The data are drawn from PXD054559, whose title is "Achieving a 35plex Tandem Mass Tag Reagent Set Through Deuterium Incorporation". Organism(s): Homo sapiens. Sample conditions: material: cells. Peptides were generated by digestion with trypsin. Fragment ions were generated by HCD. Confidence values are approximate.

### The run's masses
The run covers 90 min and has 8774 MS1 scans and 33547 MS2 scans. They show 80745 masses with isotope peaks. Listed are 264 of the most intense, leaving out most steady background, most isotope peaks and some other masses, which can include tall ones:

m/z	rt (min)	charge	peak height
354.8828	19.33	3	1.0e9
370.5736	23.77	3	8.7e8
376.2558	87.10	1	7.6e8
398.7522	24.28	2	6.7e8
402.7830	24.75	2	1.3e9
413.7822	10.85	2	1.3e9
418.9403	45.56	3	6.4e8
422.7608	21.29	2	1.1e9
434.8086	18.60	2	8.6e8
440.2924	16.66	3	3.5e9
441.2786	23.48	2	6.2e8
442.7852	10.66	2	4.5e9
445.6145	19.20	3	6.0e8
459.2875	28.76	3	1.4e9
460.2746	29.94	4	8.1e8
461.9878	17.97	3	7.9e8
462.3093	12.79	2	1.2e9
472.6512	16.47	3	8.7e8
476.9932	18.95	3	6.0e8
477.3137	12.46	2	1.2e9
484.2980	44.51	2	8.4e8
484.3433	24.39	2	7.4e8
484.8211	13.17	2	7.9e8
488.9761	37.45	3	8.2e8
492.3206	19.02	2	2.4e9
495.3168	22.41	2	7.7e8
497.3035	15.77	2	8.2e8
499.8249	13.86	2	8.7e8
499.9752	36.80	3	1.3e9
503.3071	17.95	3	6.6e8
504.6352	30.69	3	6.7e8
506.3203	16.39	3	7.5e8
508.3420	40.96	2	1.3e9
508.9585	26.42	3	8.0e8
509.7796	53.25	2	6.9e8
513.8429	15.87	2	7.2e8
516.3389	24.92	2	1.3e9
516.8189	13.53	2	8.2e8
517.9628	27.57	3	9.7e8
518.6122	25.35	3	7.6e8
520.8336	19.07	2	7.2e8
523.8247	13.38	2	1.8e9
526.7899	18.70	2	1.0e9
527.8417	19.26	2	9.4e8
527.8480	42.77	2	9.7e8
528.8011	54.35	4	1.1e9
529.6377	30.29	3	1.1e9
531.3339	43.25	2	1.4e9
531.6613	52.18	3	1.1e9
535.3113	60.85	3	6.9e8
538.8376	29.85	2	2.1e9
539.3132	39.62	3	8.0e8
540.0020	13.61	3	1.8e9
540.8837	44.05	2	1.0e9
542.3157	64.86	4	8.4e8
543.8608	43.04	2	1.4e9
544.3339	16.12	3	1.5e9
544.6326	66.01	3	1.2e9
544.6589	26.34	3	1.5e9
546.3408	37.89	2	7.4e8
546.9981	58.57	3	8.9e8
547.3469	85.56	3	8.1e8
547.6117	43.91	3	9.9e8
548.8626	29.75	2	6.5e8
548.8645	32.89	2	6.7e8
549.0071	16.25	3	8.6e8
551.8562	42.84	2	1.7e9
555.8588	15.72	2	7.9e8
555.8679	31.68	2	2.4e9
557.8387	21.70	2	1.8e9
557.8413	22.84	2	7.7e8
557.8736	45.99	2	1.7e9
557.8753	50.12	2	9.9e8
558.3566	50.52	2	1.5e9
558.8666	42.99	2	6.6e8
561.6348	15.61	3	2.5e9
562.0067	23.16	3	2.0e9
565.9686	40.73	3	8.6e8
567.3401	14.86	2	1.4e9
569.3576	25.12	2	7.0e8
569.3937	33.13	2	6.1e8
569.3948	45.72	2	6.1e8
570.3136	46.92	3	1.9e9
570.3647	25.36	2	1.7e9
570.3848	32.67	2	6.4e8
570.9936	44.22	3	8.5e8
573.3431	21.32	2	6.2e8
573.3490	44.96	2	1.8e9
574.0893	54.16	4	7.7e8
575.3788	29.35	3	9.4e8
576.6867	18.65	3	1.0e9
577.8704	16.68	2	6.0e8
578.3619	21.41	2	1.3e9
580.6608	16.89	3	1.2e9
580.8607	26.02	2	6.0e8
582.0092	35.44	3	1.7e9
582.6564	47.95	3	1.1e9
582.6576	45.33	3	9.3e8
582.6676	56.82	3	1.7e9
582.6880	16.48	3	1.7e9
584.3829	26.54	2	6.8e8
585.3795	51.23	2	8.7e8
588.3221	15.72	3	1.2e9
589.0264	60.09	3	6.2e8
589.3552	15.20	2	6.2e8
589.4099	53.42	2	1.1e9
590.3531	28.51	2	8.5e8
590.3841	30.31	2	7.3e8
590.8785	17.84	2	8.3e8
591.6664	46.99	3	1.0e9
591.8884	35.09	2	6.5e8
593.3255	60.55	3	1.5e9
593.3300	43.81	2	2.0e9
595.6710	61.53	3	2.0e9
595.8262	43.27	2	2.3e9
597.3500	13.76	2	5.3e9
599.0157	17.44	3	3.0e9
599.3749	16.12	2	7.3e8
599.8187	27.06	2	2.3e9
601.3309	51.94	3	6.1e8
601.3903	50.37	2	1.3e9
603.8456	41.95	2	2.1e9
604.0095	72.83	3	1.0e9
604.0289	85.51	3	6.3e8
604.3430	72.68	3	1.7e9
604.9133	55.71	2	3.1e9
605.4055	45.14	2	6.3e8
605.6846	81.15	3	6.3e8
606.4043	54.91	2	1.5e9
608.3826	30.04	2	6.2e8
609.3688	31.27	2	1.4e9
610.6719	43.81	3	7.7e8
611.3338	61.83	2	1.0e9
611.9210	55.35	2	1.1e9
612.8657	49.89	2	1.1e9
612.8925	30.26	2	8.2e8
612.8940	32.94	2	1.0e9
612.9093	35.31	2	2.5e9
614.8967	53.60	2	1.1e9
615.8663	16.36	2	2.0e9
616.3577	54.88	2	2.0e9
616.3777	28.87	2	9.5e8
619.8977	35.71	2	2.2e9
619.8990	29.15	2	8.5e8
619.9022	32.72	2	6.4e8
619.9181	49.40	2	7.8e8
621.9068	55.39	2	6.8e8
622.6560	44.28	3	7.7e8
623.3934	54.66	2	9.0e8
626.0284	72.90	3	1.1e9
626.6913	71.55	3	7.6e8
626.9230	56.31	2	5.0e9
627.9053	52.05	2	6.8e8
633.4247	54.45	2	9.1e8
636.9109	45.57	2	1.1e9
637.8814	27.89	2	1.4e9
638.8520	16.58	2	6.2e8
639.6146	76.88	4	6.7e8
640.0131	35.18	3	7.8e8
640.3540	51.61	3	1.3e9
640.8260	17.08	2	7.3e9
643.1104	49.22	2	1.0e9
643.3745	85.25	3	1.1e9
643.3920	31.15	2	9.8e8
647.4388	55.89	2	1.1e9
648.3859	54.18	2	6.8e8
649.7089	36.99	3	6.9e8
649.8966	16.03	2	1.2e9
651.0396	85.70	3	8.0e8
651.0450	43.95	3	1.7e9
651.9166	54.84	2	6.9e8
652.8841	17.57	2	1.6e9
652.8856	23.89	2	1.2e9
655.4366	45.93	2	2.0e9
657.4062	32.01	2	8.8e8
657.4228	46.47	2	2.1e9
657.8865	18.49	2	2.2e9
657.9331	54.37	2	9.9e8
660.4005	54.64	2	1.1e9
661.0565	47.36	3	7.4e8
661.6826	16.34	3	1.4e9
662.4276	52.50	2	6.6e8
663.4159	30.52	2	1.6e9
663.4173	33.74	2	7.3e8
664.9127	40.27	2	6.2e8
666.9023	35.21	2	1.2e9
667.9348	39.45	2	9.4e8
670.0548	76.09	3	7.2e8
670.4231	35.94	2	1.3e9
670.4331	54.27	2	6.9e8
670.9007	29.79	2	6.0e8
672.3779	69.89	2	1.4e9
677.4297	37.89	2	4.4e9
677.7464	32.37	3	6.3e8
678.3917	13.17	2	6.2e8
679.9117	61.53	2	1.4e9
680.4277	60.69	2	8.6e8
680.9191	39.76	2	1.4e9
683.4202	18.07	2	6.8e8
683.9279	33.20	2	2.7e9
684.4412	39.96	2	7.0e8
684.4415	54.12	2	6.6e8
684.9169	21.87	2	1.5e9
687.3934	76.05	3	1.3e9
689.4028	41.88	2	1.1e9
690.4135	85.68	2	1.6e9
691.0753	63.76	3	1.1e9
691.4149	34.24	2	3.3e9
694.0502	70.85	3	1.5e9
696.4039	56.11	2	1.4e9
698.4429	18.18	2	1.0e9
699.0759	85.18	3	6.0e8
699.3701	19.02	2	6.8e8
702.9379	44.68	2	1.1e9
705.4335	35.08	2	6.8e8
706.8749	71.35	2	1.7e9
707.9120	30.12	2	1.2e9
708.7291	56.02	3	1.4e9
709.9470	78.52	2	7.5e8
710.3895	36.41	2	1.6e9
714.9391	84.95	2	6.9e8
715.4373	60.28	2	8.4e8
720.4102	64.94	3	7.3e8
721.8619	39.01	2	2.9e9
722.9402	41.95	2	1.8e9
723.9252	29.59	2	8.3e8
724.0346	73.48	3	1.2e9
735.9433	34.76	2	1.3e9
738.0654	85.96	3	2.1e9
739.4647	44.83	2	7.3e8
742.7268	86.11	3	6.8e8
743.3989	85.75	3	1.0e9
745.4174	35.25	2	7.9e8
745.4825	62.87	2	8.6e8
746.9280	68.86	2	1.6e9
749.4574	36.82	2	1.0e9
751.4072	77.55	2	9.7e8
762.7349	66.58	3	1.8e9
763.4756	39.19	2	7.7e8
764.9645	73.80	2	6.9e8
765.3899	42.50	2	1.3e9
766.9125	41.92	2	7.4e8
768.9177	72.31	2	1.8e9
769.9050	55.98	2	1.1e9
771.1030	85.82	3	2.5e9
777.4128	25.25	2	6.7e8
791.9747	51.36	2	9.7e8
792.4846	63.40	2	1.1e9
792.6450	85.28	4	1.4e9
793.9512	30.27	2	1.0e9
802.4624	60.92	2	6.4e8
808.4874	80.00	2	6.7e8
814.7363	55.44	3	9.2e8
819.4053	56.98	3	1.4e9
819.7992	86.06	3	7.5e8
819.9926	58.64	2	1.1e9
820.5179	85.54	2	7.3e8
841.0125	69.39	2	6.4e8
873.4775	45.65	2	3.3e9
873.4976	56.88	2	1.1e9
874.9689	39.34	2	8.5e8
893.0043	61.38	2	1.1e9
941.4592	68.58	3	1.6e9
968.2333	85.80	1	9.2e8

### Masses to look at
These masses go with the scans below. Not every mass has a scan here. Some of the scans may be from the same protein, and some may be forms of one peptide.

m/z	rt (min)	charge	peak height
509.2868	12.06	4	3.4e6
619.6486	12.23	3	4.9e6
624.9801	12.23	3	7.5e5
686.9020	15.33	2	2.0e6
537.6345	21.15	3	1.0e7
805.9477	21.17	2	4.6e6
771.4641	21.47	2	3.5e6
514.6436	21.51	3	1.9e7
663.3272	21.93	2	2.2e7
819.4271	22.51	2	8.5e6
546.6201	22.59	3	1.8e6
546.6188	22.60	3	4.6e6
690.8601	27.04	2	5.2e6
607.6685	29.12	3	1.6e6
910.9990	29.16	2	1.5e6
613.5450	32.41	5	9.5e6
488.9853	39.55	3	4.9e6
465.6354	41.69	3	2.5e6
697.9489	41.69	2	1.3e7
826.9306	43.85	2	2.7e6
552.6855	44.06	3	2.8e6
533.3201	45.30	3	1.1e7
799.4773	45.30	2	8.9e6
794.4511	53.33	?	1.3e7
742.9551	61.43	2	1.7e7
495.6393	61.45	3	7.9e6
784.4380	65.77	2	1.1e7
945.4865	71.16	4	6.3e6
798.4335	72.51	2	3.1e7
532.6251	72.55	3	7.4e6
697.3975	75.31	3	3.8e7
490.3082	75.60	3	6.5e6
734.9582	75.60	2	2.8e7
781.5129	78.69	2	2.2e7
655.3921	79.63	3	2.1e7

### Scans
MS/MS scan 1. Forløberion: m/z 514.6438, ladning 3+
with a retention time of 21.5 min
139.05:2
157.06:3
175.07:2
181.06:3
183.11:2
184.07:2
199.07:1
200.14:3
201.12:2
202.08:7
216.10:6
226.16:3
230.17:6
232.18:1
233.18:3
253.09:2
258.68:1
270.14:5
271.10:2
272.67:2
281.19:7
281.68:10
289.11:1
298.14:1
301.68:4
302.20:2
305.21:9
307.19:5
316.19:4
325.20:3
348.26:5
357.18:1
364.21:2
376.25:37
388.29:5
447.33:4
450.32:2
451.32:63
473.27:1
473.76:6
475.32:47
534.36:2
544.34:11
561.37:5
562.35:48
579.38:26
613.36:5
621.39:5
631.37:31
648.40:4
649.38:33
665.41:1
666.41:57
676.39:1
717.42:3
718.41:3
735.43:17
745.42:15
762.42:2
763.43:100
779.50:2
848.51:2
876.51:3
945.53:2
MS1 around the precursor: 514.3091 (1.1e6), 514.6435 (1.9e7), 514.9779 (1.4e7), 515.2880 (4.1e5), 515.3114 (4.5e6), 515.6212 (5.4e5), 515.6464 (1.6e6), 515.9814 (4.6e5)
Peak labels: 763.43 b5, 451.32 y1, 666.41 y3, 562.35 b3, 475.32 b2, 376.25 b1, 649.38 b4, 631.37 b4-H2O, 579.38 y2, 735.43 a5, 745.42 b5-H2O, 544.34 b3-H2O, 281.68 y2-NH3²⁺, 305.21 whole tag, 202.08 internal SN, 216.10 internal SQ, 621.39 a4, 561.37 y2-H2O, 348.26 a1, 447.33 a2, 648.40 y3-H2O, 226.16 y1²⁺, 157.06 internal SS-H2O, 876.51 b6, 325.20 y3-NH3²⁺, 175.07 internal SS, 184.07 internal SN-H2O, 271.10 internal SSN-H2O, 183.11 internal IS-H2O, 848.51 a6, 779.50 y4, 945.53 b7-H2O, 201.12 internal IS, 534.36 a3, 289.11 internal SSN
ID: (+304.21)-AVSSNISQK(+304.21) - very high, 99%

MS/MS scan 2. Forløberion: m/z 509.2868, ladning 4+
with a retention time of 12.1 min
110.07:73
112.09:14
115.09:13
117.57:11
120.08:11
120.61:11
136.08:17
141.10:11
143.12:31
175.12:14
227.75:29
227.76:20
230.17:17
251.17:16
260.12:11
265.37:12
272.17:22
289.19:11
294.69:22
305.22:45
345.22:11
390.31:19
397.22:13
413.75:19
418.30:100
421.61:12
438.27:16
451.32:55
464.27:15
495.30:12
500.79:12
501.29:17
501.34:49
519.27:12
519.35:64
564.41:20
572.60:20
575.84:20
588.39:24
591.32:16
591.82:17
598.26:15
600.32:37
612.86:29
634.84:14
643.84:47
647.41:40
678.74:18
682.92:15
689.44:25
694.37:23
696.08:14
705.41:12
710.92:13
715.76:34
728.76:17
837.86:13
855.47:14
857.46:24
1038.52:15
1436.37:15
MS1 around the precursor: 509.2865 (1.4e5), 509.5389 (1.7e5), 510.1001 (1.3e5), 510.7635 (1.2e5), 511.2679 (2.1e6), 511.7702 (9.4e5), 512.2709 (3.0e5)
Peak labels: 418.30 b1, 110.07 imm. H, 519.35 b2, 451.32 y1, 501.34 b2-H2O, 643.84 y9²⁺, 305.22 whole tag, 647.41 b3, 600.32 y8²⁺, 588.39 y2, 694.37 y10²⁺, 294.69 y2²⁺, 413.75 y4²⁺, 390.31 a1, 591.82 y8-NH3²⁺, 591.32 y8-H2O²⁺, 464.27 y5²⁺, 634.84 y9-H2O²⁺, 345.22 y3²⁺
ID: (+304.21)-LTQTSGQSTHTHK(+304.21) - very high, 99%

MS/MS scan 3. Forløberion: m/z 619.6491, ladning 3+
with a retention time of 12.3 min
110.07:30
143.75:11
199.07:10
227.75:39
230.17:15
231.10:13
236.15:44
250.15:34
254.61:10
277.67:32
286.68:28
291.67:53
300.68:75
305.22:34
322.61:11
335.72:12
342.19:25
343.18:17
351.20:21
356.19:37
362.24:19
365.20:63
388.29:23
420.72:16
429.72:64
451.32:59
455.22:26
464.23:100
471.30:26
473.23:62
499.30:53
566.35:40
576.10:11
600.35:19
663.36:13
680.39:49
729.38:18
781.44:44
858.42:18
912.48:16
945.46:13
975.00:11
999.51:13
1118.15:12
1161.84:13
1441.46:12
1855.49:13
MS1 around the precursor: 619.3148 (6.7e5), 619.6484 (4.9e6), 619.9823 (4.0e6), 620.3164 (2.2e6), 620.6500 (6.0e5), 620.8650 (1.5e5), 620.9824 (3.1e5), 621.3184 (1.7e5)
Peak labels: 464.23 b6-H2O²⁺, 300.68 b3²⁺, 429.72 b5²⁺, 365.20 b4²⁺, 473.23 b6²⁺, 451.32 y1, 499.30 b2, 291.67 b3-H2O²⁺, 680.39 y3, 781.44 y4, 566.35 y2, 356.19 b4-H2O²⁺, 250.15 b2²⁺, 305.22 whole tag, 110.07 imm. H, 471.30 a2, 600.35 b3, 362.24 b1, 858.42 b5, 729.38 b4, 420.72 b5-H2O²⁺, 912.48 y5, 999.51 y6, 945.46 b6, 231.10 internal TE, 663.36 y3-NH3
ID: (+304.21)-GHTEESMTNDK(+304.21) - very high, 99%

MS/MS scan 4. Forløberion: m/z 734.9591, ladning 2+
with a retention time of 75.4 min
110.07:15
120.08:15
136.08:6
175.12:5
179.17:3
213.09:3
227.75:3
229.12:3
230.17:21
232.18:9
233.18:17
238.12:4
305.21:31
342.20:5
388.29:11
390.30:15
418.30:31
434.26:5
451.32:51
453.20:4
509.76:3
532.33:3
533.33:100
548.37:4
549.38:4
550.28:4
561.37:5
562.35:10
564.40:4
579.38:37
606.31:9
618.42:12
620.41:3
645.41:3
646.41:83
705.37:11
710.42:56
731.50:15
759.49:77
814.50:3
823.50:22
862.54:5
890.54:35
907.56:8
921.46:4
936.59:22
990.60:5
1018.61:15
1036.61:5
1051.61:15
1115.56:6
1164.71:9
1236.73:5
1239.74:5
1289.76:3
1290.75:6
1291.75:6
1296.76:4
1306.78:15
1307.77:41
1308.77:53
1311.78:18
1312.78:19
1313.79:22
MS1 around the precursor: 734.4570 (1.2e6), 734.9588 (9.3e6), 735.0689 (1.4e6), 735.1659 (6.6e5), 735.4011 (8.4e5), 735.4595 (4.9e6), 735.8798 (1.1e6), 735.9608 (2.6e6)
Peak labels: 533.33 b2, 646.41 b3, 759.49 b4, 710.42 y3, 451.32 y1, 579.38 y2, 890.54 b5, 418.30 b1, 305.21 whole tag, 936.59 y5, 823.50 y4, 1051.61 y6, 390.30 a1, 731.50 a4, 618.42 a3, 562.35 y2-NH3, 862.54 a5, 342.20 internal DLL, 561.37 y2-H2O, 229.12 internal DL
ID: (+304.21)-LDLLMQK(+304.21) - very high, 99%

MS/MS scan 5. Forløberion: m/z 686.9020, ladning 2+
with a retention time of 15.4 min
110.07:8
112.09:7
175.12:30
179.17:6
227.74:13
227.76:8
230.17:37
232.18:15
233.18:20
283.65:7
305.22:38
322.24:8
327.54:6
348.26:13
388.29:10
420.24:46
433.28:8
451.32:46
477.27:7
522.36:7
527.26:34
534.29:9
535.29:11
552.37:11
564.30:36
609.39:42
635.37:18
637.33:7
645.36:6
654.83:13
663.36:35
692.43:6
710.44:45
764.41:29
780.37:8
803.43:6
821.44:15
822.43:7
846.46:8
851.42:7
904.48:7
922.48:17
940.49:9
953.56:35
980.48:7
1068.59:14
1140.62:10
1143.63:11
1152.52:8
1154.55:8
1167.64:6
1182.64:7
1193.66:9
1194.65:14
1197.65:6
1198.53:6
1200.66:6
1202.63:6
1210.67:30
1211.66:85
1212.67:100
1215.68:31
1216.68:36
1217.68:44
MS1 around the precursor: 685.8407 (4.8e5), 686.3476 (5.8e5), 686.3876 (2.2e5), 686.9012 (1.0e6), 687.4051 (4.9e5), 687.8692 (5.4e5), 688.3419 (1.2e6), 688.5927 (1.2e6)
Peak labels: 420.24 b1, 451.32 y1, 710.44 y4, 609.39 y3, 305.22 whole tag, 564.30 b3, 663.36 b4, 953.56 y7, 764.41 b5, 635.37 a4, 922.48 b7, 821.44 b6, 552.37 y2, 904.48 b7-H2O, 477.27 b2, 645.36 b4-H2O, 803.43 b6-H2O, 692.43 y4-H2O
ID: (+304.21)-DGSVTGTK(+304.21) - very high, 99%

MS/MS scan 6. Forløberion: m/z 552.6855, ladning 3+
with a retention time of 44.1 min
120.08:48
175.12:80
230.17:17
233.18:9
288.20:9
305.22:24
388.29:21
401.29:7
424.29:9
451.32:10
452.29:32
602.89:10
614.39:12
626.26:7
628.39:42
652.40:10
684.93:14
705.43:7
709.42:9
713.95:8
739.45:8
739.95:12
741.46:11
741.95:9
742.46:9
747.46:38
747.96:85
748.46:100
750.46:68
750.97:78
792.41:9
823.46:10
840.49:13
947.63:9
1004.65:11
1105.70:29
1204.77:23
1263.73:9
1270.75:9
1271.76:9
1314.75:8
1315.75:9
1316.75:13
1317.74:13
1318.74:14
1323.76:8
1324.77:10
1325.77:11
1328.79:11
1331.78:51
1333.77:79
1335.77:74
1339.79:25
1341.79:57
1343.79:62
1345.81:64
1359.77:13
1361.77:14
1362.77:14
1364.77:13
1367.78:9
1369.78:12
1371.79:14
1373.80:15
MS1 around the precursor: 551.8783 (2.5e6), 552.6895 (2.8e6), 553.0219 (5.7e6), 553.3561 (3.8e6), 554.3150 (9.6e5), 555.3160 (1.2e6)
Peak labels: 175.12 y1, 120.08 imm. F, 628.39 b6²⁺, 452.29 b1, 1105.70 y7, 305.22 whole tag, 1204.77 y8, 684.93 b7²⁺, 741.46 b8²⁺, 1004.65 y6, 602.89 y8²⁺, 823.46 b5, 652.40 b3, 709.42 b4, 288.20 y2, 947.63 y5, 424.29 a1, 705.43 internal TGNK(+304.21), 401.29 y3
ID: (+304.21)-FVTGNK(+304.21)ILR - very high, 99%

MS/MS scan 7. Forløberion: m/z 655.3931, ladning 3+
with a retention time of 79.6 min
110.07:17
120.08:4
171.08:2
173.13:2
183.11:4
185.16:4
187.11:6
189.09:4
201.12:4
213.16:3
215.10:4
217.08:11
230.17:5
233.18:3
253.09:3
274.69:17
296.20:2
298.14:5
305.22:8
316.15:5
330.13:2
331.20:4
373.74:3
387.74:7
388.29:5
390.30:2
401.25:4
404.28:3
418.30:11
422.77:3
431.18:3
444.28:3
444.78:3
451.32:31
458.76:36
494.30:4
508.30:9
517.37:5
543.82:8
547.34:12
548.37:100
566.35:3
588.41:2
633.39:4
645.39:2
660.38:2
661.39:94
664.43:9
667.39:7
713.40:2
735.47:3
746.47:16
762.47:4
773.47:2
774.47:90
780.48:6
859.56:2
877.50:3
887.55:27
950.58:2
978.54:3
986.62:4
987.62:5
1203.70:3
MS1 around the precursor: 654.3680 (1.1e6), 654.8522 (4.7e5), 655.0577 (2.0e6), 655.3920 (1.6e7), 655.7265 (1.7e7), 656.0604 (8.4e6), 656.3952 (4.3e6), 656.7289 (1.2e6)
Peak labels: 548.37 y2, 661.39 b3, 774.47 b4, 451.32 y1, 887.55 b5, 274.69 y2²⁺, 746.47 a4, 547.34 b2, 418.30 b1, 217.08 internal TD, 305.22 whole tag, 187.11 internal DV-CO, 316.15 internal VTD, 298.14 internal VTD-H2O, 987.62 b6 iso1, 185.16 internal IV-CO, 986.62 b6, 201.12 internal VT, 762.47 y4, 633.39 a3, 215.10 internal DV, 189.09 internal TD-CO, 183.11 internal VT-H2O, 431.18 internal TDVD, 213.16 internal IV, 978.54 y6, 877.50 y5, 390.30 a1, 173.13 internal VT-CO, 645.39 y3-H2O, 859.56 a5, 330.13 internal DVD
ID: (+304.21)-LENIIVTDVDPK(+304.21) - very high, 99%

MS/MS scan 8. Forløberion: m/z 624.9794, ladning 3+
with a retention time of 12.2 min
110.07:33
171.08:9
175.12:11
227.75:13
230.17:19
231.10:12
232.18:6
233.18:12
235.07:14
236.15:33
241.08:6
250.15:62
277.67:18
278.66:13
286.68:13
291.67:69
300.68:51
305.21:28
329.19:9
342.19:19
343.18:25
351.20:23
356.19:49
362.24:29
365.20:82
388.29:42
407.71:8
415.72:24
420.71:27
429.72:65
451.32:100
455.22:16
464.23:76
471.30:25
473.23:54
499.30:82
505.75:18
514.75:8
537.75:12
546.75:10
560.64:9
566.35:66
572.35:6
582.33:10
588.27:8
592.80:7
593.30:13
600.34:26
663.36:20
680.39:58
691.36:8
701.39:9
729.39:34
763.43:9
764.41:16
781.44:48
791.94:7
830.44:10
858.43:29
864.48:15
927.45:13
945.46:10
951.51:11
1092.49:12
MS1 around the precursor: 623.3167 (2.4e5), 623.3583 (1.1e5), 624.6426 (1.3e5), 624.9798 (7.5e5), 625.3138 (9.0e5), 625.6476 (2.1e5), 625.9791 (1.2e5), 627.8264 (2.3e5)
Against scan 3, this peptide measures about 15.99 Da heavier. Shared peaks include scan 3's b5, b5²⁺, b6, b6²⁺, y1, y2, y3 and y4.
Peak labels: 451.32 y1, 499.30 b2, 365.20 b4²⁺, 464.23 b6-H2O²⁺, 291.67 b3-H2O²⁺, 566.35 y2, 429.72 b5²⁺, 250.15 b2²⁺, 680.39 y3, 473.23 b6²⁺, 300.68 b3²⁺, 356.19 b4-H2O²⁺, 781.44 y4, 729.39 b4, 110.07 imm. H, 362.24 b1, 858.43 b5, 305.21 whole tag, 420.71 b5-H2O²⁺, 600.34 b3, 471.30 a2, 663.36 y3-NH3, 764.41 y4-NH3, 864.48 y5-CH4SO, 235.07 internal SM(+15.99), 927.45 b6-H2O, 537.75 b7-H2O²⁺, 231.10 internal TE, 1092.49 b7, 951.51 y6-CH4SO, 830.44 a5, 582.33 b3-H2O, 546.75 b7²⁺, 945.46 b6, 763.43 y4-H2O, 701.39 a4, 588.27 b8-H2O²⁺, 572.35 a3
ID: (+304.21)-GHTEESM(+15.99)TNDK(+304.21) - very high, 99%

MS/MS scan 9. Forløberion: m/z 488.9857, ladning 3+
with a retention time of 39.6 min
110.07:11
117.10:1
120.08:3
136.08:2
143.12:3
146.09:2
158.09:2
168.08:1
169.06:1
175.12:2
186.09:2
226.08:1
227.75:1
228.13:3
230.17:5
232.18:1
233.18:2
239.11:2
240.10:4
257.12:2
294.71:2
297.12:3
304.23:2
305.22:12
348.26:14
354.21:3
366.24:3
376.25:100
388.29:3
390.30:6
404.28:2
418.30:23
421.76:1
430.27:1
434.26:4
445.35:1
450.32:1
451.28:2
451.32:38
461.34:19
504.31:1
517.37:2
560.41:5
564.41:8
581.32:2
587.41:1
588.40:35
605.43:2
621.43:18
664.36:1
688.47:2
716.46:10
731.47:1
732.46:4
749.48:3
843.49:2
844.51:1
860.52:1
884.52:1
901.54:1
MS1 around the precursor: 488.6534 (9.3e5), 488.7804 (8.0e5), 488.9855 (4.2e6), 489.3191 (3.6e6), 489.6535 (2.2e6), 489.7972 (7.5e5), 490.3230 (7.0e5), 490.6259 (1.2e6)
Peak labels: 376.25 b1, 451.32 y1, 588.40 b3, 461.34 a2, 621.43 y3, 348.26 a1, 305.22 whole tag, 716.46 b4, 564.41 y2, 560.41 a3, 732.46 y4-NH3, 749.48 y4, 228.13 internal VQ, 257.12 internal QQ, 186.09 internal QG, 158.09 internal QG-CO, 688.47 a4, 860.52 y5-NH3, 901.54 b6, 884.52 b6-NH3, 731.47 y4-H2O
ID: (+304.21)-ALVQQGLK(+304.21) - very high, 99%

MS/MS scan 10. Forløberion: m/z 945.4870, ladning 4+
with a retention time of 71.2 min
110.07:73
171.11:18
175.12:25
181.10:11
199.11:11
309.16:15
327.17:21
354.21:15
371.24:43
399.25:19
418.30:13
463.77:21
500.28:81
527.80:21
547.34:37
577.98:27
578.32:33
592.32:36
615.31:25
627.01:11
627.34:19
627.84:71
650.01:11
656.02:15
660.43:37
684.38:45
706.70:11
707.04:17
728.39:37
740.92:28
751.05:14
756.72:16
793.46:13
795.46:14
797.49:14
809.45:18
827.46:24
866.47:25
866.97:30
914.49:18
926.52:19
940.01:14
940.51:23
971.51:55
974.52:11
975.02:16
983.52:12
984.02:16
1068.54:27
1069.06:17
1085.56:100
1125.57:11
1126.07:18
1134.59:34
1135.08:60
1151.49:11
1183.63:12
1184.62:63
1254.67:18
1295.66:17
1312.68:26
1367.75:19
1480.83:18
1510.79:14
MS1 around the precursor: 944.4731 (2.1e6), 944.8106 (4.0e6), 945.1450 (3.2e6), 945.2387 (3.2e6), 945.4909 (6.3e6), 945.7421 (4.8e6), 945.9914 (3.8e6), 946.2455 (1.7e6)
Peak labels: 1085.56 y10, 500.28 y4, 110.07 imm. H, 627.84 b8²⁺, 1184.62 y11, 1135.08 b17²⁺, 971.51 y9, 684.38 b9²⁺, 371.24 y3, 728.39 y6, 547.34 b2, 660.43 b3, 592.32 b7²⁺, 578.32 b12³⁺ iso1, 866.97 b12²⁺ iso1, 740.92 b10²⁺, 577.98 b12³⁺, 1312.68 y12, 175.12 y1, 615.31 y5, 866.47 b12²⁺, 827.46 y7, 940.51 b13²⁺ iso1, 327.17 internal PTQ, 527.80 b6²⁺, 463.77 b5²⁺, 399.25 b4²⁺, 926.52 b5, 627.34 b13³⁺ iso1, 1367.75 b9, 171.11 internal PT-CO, 809.45 b11²⁺, 1126.07 b17-H2O²⁺, 914.49 y8, 1480.83 b10, 1254.67 b8, 1069.06 b16-NH3²⁺, 1295.66 y12-NH3, 984.02 b14²⁺ iso1, 975.02 b14-NH3²⁺, 309.16 internal PTQ-H2O, 354.21 y3-NH3, 656.02 b14³⁺, 797.49 b4, 1510.79 y14, 940.01 b13²⁺, 418.30 b1, 983.52 b14²⁺, 1183.63 b7, 627.01 b13³⁺, 181.10 internal PT-H2O, 199.11 internal PT, 974.52 b14-H2O²⁺
ID: (+304.21)-IEIHEQEAILHNFSSTN(+0.98)PTQVNGSVIDEPVR - moderate, 65%; alternatively (+304.21)-IEIHEQEAILHNFSSTNPTQVNGSVIDEPVR picked at isotope +1 - very low, 20%
Deamidation and a 13C precursor both add about 1 Da.

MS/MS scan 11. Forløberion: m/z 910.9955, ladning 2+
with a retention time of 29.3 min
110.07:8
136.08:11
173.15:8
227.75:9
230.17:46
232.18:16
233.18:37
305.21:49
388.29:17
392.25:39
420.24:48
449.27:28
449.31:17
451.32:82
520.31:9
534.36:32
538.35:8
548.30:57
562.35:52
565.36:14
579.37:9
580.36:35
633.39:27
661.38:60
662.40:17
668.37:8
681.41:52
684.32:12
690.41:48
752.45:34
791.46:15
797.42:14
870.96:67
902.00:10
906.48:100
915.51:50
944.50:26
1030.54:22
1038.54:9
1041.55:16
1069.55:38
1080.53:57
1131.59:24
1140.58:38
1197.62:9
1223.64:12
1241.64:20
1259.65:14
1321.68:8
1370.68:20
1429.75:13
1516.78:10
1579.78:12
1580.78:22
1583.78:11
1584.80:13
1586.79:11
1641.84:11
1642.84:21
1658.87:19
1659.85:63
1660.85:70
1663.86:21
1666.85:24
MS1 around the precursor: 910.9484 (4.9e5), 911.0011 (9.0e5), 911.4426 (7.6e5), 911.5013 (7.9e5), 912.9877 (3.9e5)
Peak labels: 906.48 b6, 451.32 y1, 681.41 y3, 562.35 b3, 915.51 y5, 305.21 whole tag, 690.41 b4, 392.25 b1, 1069.55 b7, 1140.58 b8, 580.36 y2, 752.45 y4, 534.36 a3, 449.27 b2, 1131.59 y7, 1030.54 y6, 1241.64 b9, 1370.68 b10, 1041.55 a7, 791.46 b5, 1259.65 y8, 1429.75 y10, 1223.64 b9-H2O, 136.08 imm. Y, 902.00 parent-H2O²⁺
ID: (+304.21)-SGLQTDYATEK(+304.21) - very high, 99%

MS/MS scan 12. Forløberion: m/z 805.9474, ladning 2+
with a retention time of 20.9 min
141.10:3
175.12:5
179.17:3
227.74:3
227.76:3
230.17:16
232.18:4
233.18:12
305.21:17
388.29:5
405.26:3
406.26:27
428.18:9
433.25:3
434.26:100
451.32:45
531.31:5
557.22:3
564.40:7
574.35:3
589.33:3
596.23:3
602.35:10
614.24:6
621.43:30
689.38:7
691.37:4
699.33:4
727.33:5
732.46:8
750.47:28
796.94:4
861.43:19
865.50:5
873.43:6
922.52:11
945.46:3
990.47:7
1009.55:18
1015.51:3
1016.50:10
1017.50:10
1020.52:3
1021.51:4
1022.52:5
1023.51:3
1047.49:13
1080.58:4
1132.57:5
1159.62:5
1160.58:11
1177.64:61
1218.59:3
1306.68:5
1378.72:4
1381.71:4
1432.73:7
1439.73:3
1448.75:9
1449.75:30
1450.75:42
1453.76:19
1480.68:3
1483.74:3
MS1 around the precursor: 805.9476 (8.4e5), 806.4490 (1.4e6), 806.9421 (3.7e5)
Peak labels: 434.26 b1, 1177.64 y9, 451.32 y1, 621.43 y3, 750.47 y4, 406.26 a1, 861.43 b6, 1009.55 y7, 305.21 whole tag, 1047.49 b8, 922.52 y6, 1160.58 b9, 602.35 b3, 428.18 internal PASGD, 732.46 y4-H2O, 564.40 y2, 689.38 b4, 990.47 b7, 865.50 y5, 531.31 b2, 1159.62 y9-H2O, 1080.58 y8, 796.94 parent-H2O²⁺, 574.35 a3, 557.22 internal PASGDE, 589.33 y9²⁺, 433.25 y5²⁺
ID: (+304.21)-EPASGDEGIK(+304.21) - very high, 99%

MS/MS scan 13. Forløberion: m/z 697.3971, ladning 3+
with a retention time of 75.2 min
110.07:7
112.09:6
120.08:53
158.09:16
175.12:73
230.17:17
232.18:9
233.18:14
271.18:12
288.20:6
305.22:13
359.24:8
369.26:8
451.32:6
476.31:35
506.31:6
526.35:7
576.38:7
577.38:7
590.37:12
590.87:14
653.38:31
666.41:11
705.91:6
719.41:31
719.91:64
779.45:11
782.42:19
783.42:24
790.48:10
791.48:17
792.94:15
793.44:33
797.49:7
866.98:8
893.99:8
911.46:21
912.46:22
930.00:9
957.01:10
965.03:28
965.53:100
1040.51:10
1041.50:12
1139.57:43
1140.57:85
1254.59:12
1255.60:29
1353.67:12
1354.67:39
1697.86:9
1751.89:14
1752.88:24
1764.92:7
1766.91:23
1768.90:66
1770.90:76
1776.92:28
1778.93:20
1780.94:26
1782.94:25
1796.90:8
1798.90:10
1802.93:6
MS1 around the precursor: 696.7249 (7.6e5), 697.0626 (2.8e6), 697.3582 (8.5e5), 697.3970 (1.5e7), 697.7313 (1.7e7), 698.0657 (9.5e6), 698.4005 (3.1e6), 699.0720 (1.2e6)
Peak labels: 175.12 y1, 120.08 imm. F, 1139.57 y9, 476.31 b3²⁺, 719.41 b7²⁺, 653.38 y5, 912.46 y7 iso1, 911.46 y7, 782.42 y6, 158.09 y1-NH3, 792.94 b8²⁺, 590.87 b5²⁺ iso1, 305.22 whole tag, 1353.67 y11, 271.18 y2-NH3, 1254.59 y10, 590.37 b5²⁺, 1040.51 y8, 369.26 b1²⁺, 359.24 y3, 288.20 y2, 112.09 imm. R-NH3, 506.31 y4
ID: (+304.21)-K(+304.21)VDVEEEFFALR - very high, 99%

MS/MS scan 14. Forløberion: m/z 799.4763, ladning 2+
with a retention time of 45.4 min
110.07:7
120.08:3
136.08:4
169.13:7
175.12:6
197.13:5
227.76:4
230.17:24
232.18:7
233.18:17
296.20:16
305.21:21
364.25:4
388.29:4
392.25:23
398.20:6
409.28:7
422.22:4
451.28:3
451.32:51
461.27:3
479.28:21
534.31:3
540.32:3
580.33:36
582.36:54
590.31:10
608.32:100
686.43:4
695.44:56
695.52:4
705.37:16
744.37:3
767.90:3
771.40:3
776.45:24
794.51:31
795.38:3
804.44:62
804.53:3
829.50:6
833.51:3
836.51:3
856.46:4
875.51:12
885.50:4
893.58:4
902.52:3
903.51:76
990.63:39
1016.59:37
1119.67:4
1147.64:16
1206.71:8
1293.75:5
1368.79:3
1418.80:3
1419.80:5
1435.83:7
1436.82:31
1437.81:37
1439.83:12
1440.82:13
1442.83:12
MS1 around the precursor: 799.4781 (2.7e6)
Peak labels: 608.32 b3, 903.51 b6, 804.44 b5, 695.44 y3, 582.36 y2, 451.32 y1, 990.63 y6, 1016.59 b7, 580.33 a3, 794.51 y4, 776.45 a5, 392.25 b1, 305.21 whole tag, 479.28 b2, 1147.64 b8, 296.20 internal PVV, 705.37 b4, 875.51 a6, 590.31 b3-H2O, 1206.71 y8, 169.13 internal PV-CO, 409.28 internal PVVI, 197.13 internal PV, 893.58 y5, 364.25 a1, 885.50 b6-H2O, 1119.67 y7, 451.28 a2, 540.32 internal PVVIM
ID: (+304.21)-SSEPVVIMK(+304.21) - very high, 99%

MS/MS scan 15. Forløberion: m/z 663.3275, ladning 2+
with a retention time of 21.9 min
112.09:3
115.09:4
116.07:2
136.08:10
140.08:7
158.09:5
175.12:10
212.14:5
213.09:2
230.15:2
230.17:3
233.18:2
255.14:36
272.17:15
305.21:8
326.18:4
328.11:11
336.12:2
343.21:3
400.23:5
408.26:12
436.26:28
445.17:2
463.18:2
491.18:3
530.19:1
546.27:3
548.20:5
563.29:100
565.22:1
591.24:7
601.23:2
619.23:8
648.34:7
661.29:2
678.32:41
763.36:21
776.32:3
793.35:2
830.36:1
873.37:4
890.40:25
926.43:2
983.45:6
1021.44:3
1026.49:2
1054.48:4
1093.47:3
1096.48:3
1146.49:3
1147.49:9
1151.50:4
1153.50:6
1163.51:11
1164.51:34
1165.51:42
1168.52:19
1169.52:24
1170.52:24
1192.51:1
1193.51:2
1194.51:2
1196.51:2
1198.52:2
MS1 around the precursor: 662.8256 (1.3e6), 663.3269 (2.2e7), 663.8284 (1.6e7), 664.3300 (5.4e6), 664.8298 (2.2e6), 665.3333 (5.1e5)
Peak labels: 563.29 y5, 678.32 y6, 255.14 y2-NH3, 436.26 b1, 890.40 y8, 763.36 b4, 272.17 y2, 408.26 a1, 328.11 internal PDD, 136.08 imm. Y, 175.12 y1, 305.21 whole tag, 619.23 internal PDDYGA, 648.34 b3, 983.45 b6, 548.20 internal PDDYG, 400.23 y4, 158.09 y1-NH3, 1054.48 b7, 326.18 y3-NH3, 873.37 y8-NH3, 491.18 internal PDDY, 112.09 imm. R-NH3, 343.21 y3, 546.27 y5-NH3, 776.32 y7-NH3, 1026.49 a7, 336.12 internal DYG, 213.09 internal PD, 926.43 b5, 793.35 y7, 661.29 y6-NH3
ID: (+304.21)-MPDDYGAPR - very high, 99%

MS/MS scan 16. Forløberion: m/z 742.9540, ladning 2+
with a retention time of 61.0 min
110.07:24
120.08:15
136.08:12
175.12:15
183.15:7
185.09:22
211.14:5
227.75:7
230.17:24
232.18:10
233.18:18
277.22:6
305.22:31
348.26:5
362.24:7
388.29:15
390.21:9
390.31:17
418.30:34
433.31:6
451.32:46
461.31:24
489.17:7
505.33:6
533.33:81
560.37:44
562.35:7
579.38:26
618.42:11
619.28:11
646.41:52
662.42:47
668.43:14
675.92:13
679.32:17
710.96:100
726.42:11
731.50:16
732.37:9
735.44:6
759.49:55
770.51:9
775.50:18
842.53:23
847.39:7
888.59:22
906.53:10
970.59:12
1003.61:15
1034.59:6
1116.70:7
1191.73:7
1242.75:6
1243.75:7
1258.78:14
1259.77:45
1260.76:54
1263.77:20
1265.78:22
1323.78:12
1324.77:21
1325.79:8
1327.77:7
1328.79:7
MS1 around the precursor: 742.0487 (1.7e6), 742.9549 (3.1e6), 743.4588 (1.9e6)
Relative to scan 4, this peptide measures about 15.99 Da heavier. Shared peaks include that scan's b1, b2, b3, b4, y1 and y2. Moved by the same mass: that scan's b5 to 906.53, y3 to 726.42.
Peak labels: 710.96 parent-CH4SO²⁺, 533.33 b2, 759.49 b4, 646.41 b3, 662.42 y3-CH4SO, 451.32 y1, 418.30 b1, 305.22 whole tag, 579.38 y2, 842.53 b5-CH4SO, 888.59 y5-CH4SO, 775.50 y4-CH4SO, 390.31 a1, 731.50 a4, 1003.61 y6-CH4SO, 970.59 b6-CH4SO, 618.42 a3, 726.42 y3, 906.53 b5, 562.35 y2-NH3, 433.31 y1-H2O, 1034.59 b6, 505.33 a2
ID: (+304.21)-LDLLM(+15.99)QK(+304.21) - very high, 99%

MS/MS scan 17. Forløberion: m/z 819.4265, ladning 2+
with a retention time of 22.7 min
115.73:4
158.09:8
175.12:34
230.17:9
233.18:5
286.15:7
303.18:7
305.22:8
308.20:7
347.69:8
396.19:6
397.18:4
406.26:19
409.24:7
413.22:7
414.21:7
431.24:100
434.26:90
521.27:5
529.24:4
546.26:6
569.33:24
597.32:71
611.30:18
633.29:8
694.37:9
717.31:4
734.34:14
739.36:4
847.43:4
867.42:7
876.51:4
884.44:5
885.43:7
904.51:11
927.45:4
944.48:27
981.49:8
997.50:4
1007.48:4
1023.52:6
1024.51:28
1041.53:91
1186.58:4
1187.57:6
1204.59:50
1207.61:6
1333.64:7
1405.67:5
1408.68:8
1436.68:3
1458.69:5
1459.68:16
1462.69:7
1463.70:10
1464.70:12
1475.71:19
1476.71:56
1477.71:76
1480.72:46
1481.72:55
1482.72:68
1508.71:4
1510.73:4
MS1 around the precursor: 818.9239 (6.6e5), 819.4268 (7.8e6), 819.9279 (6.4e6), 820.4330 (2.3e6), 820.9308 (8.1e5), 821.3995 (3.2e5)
Peak labels: 431.24 y3, 1041.53 y9, 434.26 b1, 597.32 b2, 1204.59 y10, 175.12 y1, 1024.51 y9-NH3, 944.48 y8, 569.33 a2, 406.26 a1, 611.30 internal PPITSD, 734.34 y6, 904.51 b5, 694.37 b3, 633.29 y5, 305.22 whole tag, 158.09 y1-NH3, 413.22 y3-H2O, 286.15 y2-NH3, 308.20 internal PPI, 303.18 y2, 409.24 internal PPIT, 414.21 y3-NH3, 1207.61 b8, 1023.52 y9-H2O, 546.26 y4, 1187.57 y10-NH3, 521.27 y9²⁺, 927.45 y8-NH3, 1186.58 y10-H2O, 529.24 y4-NH3, 847.43 y7, 876.51 a5, 717.31 y6-NH3
ID: (+304.21)-EYPPITSDQQR - very high, 99%

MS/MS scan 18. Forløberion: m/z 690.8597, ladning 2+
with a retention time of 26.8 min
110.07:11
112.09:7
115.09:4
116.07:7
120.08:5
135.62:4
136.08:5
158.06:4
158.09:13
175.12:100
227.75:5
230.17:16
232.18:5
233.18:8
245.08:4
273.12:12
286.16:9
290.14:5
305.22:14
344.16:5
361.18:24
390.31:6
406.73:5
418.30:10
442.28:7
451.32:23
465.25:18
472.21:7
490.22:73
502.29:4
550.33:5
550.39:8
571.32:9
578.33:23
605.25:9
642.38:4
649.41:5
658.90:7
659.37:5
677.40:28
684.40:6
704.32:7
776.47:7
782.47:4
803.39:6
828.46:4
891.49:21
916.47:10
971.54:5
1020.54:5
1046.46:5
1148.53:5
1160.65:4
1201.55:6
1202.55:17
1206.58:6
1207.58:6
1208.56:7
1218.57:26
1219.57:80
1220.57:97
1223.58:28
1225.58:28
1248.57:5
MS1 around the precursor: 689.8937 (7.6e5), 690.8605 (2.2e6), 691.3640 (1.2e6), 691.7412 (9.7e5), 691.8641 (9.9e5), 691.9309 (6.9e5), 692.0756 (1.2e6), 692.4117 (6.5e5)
Peak labels: 175.12 y1, 490.22 y4, 677.40 b3, 361.18 y3, 578.33 b2, 891.49 b5, 465.25 b1, 305.22 whole tag, 158.09 y1-NH3, 273.12 y2-NH3, 916.47 y8, 605.25 y5, 776.47 b4, 472.21 y4-H2O, 112.09 imm. R-NH3, 704.32 y6, 803.39 y7, 1207.58 b8 iso1, 1206.58 b8, 344.16 y3-NH3, 649.41 a3, 1020.54 b6, 550.33 a2, 290.14 y2, 245.08 internal DE
ID: (+304.21)-C(+57.02)LVVDEADR - very high, 99%

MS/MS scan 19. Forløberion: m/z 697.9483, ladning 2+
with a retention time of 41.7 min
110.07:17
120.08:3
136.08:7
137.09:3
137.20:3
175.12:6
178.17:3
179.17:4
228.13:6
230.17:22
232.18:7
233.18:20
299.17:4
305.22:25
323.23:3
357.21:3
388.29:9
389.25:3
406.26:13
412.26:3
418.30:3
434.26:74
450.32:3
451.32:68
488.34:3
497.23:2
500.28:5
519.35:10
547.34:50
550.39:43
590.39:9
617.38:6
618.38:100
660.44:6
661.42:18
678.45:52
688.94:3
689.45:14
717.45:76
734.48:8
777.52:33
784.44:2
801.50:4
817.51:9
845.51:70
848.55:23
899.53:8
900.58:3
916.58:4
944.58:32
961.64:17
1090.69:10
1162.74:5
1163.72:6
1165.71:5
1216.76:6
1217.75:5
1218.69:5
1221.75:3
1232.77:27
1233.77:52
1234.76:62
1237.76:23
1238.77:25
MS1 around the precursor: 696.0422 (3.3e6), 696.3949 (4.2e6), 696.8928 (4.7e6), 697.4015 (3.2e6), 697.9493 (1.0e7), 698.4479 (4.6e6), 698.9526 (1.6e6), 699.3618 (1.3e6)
Peak labels: 618.38 b3, 717.45 b4, 434.26 b1, 845.51 b5, 451.32 y1, 678.45 y3, 547.34 b2, 550.39 y2, 777.52 y4, 944.58 b6, 305.22 whole tag, 848.55 y5, 661.42 y3-NH3, 961.64 y6, 689.45 a4, 406.26 a1, 519.35 a2, 590.39 a3, 817.51 a5, 660.44 y3-H2O, 228.13 internal VQ, 299.17 internal AVQ, 916.58 a6, 688.94 parent-H2O²⁺, 412.26 internal LAVQ
ID: (+304.21)-ELAVQVK(+304.21) - very high, 99%

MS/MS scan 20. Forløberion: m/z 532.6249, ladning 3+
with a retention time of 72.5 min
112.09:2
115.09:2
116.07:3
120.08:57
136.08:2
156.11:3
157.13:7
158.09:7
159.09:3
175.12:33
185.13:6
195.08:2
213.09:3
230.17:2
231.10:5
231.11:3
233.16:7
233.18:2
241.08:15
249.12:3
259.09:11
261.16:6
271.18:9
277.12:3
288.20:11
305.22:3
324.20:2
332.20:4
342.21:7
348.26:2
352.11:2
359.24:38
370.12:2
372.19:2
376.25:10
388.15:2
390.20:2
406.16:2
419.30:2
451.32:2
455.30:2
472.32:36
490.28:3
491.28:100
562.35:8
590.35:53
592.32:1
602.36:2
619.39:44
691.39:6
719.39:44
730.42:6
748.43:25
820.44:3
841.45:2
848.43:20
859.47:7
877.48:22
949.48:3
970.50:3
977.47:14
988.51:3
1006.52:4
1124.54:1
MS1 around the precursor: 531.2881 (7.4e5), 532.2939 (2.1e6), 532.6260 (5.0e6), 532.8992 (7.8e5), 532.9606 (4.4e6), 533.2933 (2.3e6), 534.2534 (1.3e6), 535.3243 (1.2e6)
Peak labels: 491.28 b2, 120.08 imm. F, 590.35 b3, 619.39 y5, 719.39 b4, 359.24 y3, 472.32 y4, 175.12 y1, 748.43 y6, 877.48 y7, 848.43 b5, 241.08 internal EE-H2O, 977.47 b6, 288.20 y2, 259.09 internal EE, 376.25 b1, 271.18 y2-NH3, 562.35 a3, 158.09 y1-NH3, 342.21 y3-NH3, 157.13 internal LA-CO, 859.47 y7-H2O, 233.16 internal FL-CO, 185.13 internal LA, 730.42 y6-H2O, 691.39 a4, 261.16 internal FL, 231.10 internal EE-CO, 1006.52 y8, 332.20 internal FLA, 820.44 a5, 988.51 y8-H2O, 305.22 whole tag, 249.12 internal EF-CO, 277.12 internal EF, 949.48 a6, 372.19 internal EFL-H2O, 455.30 y4-NH3, 406.16 internal EEF, 348.26 a1, 388.15 internal EEF-H2O, 112.09 imm. R-NH3, 602.36 y5-NH3, 390.20 internal EFL, 1124.54 b7
ID: (+304.21)-ADVEEEFLALR - very high, 99%

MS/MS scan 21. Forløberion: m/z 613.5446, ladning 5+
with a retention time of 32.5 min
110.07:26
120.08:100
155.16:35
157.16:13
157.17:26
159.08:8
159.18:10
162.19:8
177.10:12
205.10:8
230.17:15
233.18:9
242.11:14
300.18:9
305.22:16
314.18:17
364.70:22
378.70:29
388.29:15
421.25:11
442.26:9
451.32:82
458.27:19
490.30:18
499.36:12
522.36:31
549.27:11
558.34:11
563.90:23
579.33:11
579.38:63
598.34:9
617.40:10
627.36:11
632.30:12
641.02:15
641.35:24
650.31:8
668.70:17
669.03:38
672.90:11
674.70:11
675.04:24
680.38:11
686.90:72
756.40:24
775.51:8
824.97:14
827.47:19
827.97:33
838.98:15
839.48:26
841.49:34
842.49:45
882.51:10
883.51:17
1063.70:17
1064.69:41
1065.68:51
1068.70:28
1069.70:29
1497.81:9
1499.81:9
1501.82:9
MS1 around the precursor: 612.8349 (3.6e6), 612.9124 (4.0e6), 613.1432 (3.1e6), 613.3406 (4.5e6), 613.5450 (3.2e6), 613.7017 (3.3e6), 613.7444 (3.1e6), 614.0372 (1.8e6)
Peak labels: 120.08 imm. F, 451.32 y1, 686.90 b7²⁺, 579.38 y3, 522.36 y2, 378.70 b4²⁺, 110.07 imm. H, 756.40 b4, 641.35 b13³⁺ iso1, 675.04 b14³⁺ iso1, 458.27 b7³⁺, 490.30 b2, 314.18 b3²⁺, 305.22 whole tag, 641.02 b13³⁺, 627.36 b3, 549.27 internal PPPAGE, 674.70 b14³⁺, 617.40 internal PSK(+304.21)
ID: (+304.21)-GQHEPSK(+304.21)PPPAGETVTGGFGAK(+304.21) picked at isotope +2 - high, 90%

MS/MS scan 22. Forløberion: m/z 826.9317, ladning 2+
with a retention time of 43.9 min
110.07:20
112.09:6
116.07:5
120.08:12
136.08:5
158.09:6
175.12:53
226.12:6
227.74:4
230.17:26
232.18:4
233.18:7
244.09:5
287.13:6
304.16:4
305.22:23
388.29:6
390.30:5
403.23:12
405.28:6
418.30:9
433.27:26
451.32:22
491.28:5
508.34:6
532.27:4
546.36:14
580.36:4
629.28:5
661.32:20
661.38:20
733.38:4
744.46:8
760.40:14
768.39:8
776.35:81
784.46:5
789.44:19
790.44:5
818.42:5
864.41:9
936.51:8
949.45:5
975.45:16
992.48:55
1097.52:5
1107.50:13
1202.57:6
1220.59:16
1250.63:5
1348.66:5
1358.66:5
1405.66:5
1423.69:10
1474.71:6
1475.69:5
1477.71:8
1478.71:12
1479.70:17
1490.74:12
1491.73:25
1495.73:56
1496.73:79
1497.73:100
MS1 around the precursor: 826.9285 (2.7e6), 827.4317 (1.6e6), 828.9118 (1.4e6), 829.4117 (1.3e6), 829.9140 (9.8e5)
Peak labels: 992.48 y8, 175.12 y1, 433.27 b1, 305.22 whole tag, 661.38 b3, 789.44 b4, 975.45 y8-NH3, 1220.59 y10, 546.36 b2, 1107.50 y9, 120.08 imm. F, 403.23 y3, 864.41 y7, 936.51 b5, 1202.57 y10-H2O, 405.28 a1, 158.09 y1-NH3, 112.09 imm. R-NH3, 287.13 y2-NH3, 629.28 y5-NH3, 1250.63 b8, 818.42 parent-NH3²⁺, 304.16 y2, 532.27 y4
ID: (+304.21)-QIDQFANEVER - very high, 99%

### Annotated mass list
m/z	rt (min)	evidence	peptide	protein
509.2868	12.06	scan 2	(+304.21)-LTQTSGQSTHTHK(+304.21)	MKI67
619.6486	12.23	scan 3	(+304.21)-GHTEESMTNDK(+304.21)	MKI67
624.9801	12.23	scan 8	(+304.21)-GHTEESM(+15.99)TNDK(+304.21)	MKI67
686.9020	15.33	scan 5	(+304.21)-DGSVTGTK(+304.21)	MKI67
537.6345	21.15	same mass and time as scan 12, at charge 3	(+304.21)-EPASGDEGIK(+304.21)	MKI67
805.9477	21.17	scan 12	(+304.21)-EPASGDEGIK(+304.21)	MKI67
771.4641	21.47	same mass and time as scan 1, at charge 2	(+304.21)-AVSSNISQK(+304.21)	VPS13C
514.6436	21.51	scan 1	(+304.21)-AVSSNISQK(+304.21)	VPS13C
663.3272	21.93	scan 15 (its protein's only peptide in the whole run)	(+304.21)-MPDDYGAPR	FCF1 (rests on one peptide)
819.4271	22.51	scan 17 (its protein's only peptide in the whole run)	(+304.21)-EYPPITSDQQR	OCLN (rests on one peptide)
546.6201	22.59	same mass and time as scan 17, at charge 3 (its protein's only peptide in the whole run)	(+304.21)-EYPPITSDQQR	OCLN (rests on one peptide)
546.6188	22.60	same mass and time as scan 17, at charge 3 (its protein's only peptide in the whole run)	(+304.21)-EYPPITSDQQR	OCLN (rests on one peptide)
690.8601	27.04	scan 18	(+304.21)-C(+57.02)LVVDEADR	DDX24
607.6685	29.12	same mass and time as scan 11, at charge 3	(+304.21)-SGLQTDYATEK(+304.21)	MKI67
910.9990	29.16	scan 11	(+304.21)-SGLQTDYATEK(+304.21)	MKI67
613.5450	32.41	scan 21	(+304.21)-GQHEPSK(+304.21)PPPAGETVTGGFGAK(+304.21) picked at isotope +2	CCDC86
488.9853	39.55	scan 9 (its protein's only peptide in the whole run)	(+304.21)-ALVQQGLK(+304.21)	DHRS11 (rests on one peptide)
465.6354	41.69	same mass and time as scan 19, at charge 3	(+304.21)-ELAVQVK(+304.21)	DDX24
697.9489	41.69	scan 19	(+304.21)-ELAVQVK(+304.21)	DDX24
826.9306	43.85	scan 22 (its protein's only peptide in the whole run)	(+304.21)-QIDQFANEVER	BDH2 (rests on one peptide)
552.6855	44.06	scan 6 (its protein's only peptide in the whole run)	(+304.21)-FVTGNK(+304.21)ILR	RPS13 (rests on one peptide)
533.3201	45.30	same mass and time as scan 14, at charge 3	(+304.21)-SSEPVVIMK(+304.21)	MKI67
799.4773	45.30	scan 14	(+304.21)-SSEPVVIMK(+304.21)	MKI67
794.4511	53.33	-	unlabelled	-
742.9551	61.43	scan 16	(+304.21)-LDLLM(+15.99)QK(+304.21)	DDX24
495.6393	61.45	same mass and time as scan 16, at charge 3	(+304.21)-LDLLM(+15.99)QK(+304.21)	DDX24
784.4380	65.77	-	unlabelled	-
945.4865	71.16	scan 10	(+304.21)-IEIHEQEAILHNFSSTN(+0.98)PTQVNGSVIDEPVR (uncertain)	MKI67
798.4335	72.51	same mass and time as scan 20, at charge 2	(+304.21)-ADVEEEFLALR	MKI67
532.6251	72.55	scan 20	(+304.21)-ADVEEEFLALR	MKI67
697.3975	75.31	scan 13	(+304.21)-K(+304.21)VDVEEEFFALR	MKI67
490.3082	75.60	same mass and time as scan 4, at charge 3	(+304.21)-LDLLMQK(+304.21)	DDX24
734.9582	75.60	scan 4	(+304.21)-LDLLMQK(+304.21)	DDX24
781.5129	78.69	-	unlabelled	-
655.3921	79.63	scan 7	(+304.21)-LENIIVTDVDPK(+304.21)	VPS13C

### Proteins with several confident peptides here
- Scans 1 and 7: 2 peptides of Intermembrane lipid transfer protein VPS13C (VPS13C, Q709C8). These scans cover residues 1129-1140 and 1586-1594 of its 3753 residues.
- Scans 2, 3, 5, 8, 10, 11, 12, 13, 14 and 20: 9 peptides of Proliferation marker protein Ki-67 (MKI67, P46013). These scans cover residues 51-81, 264-274, 1154-1164, 1517-1528, 1599-1609, 2622-2644, 3003-3010 and 3041-3049 of its 3256 residues.
- Scans 4, 16, 18 and 19: 3 peptides of ATP-dependent RNA helicase DDX24 (DDX24, Q9GZR7). These scans cover residues 398-404, 467-475 and 535-541 of its 859 residues.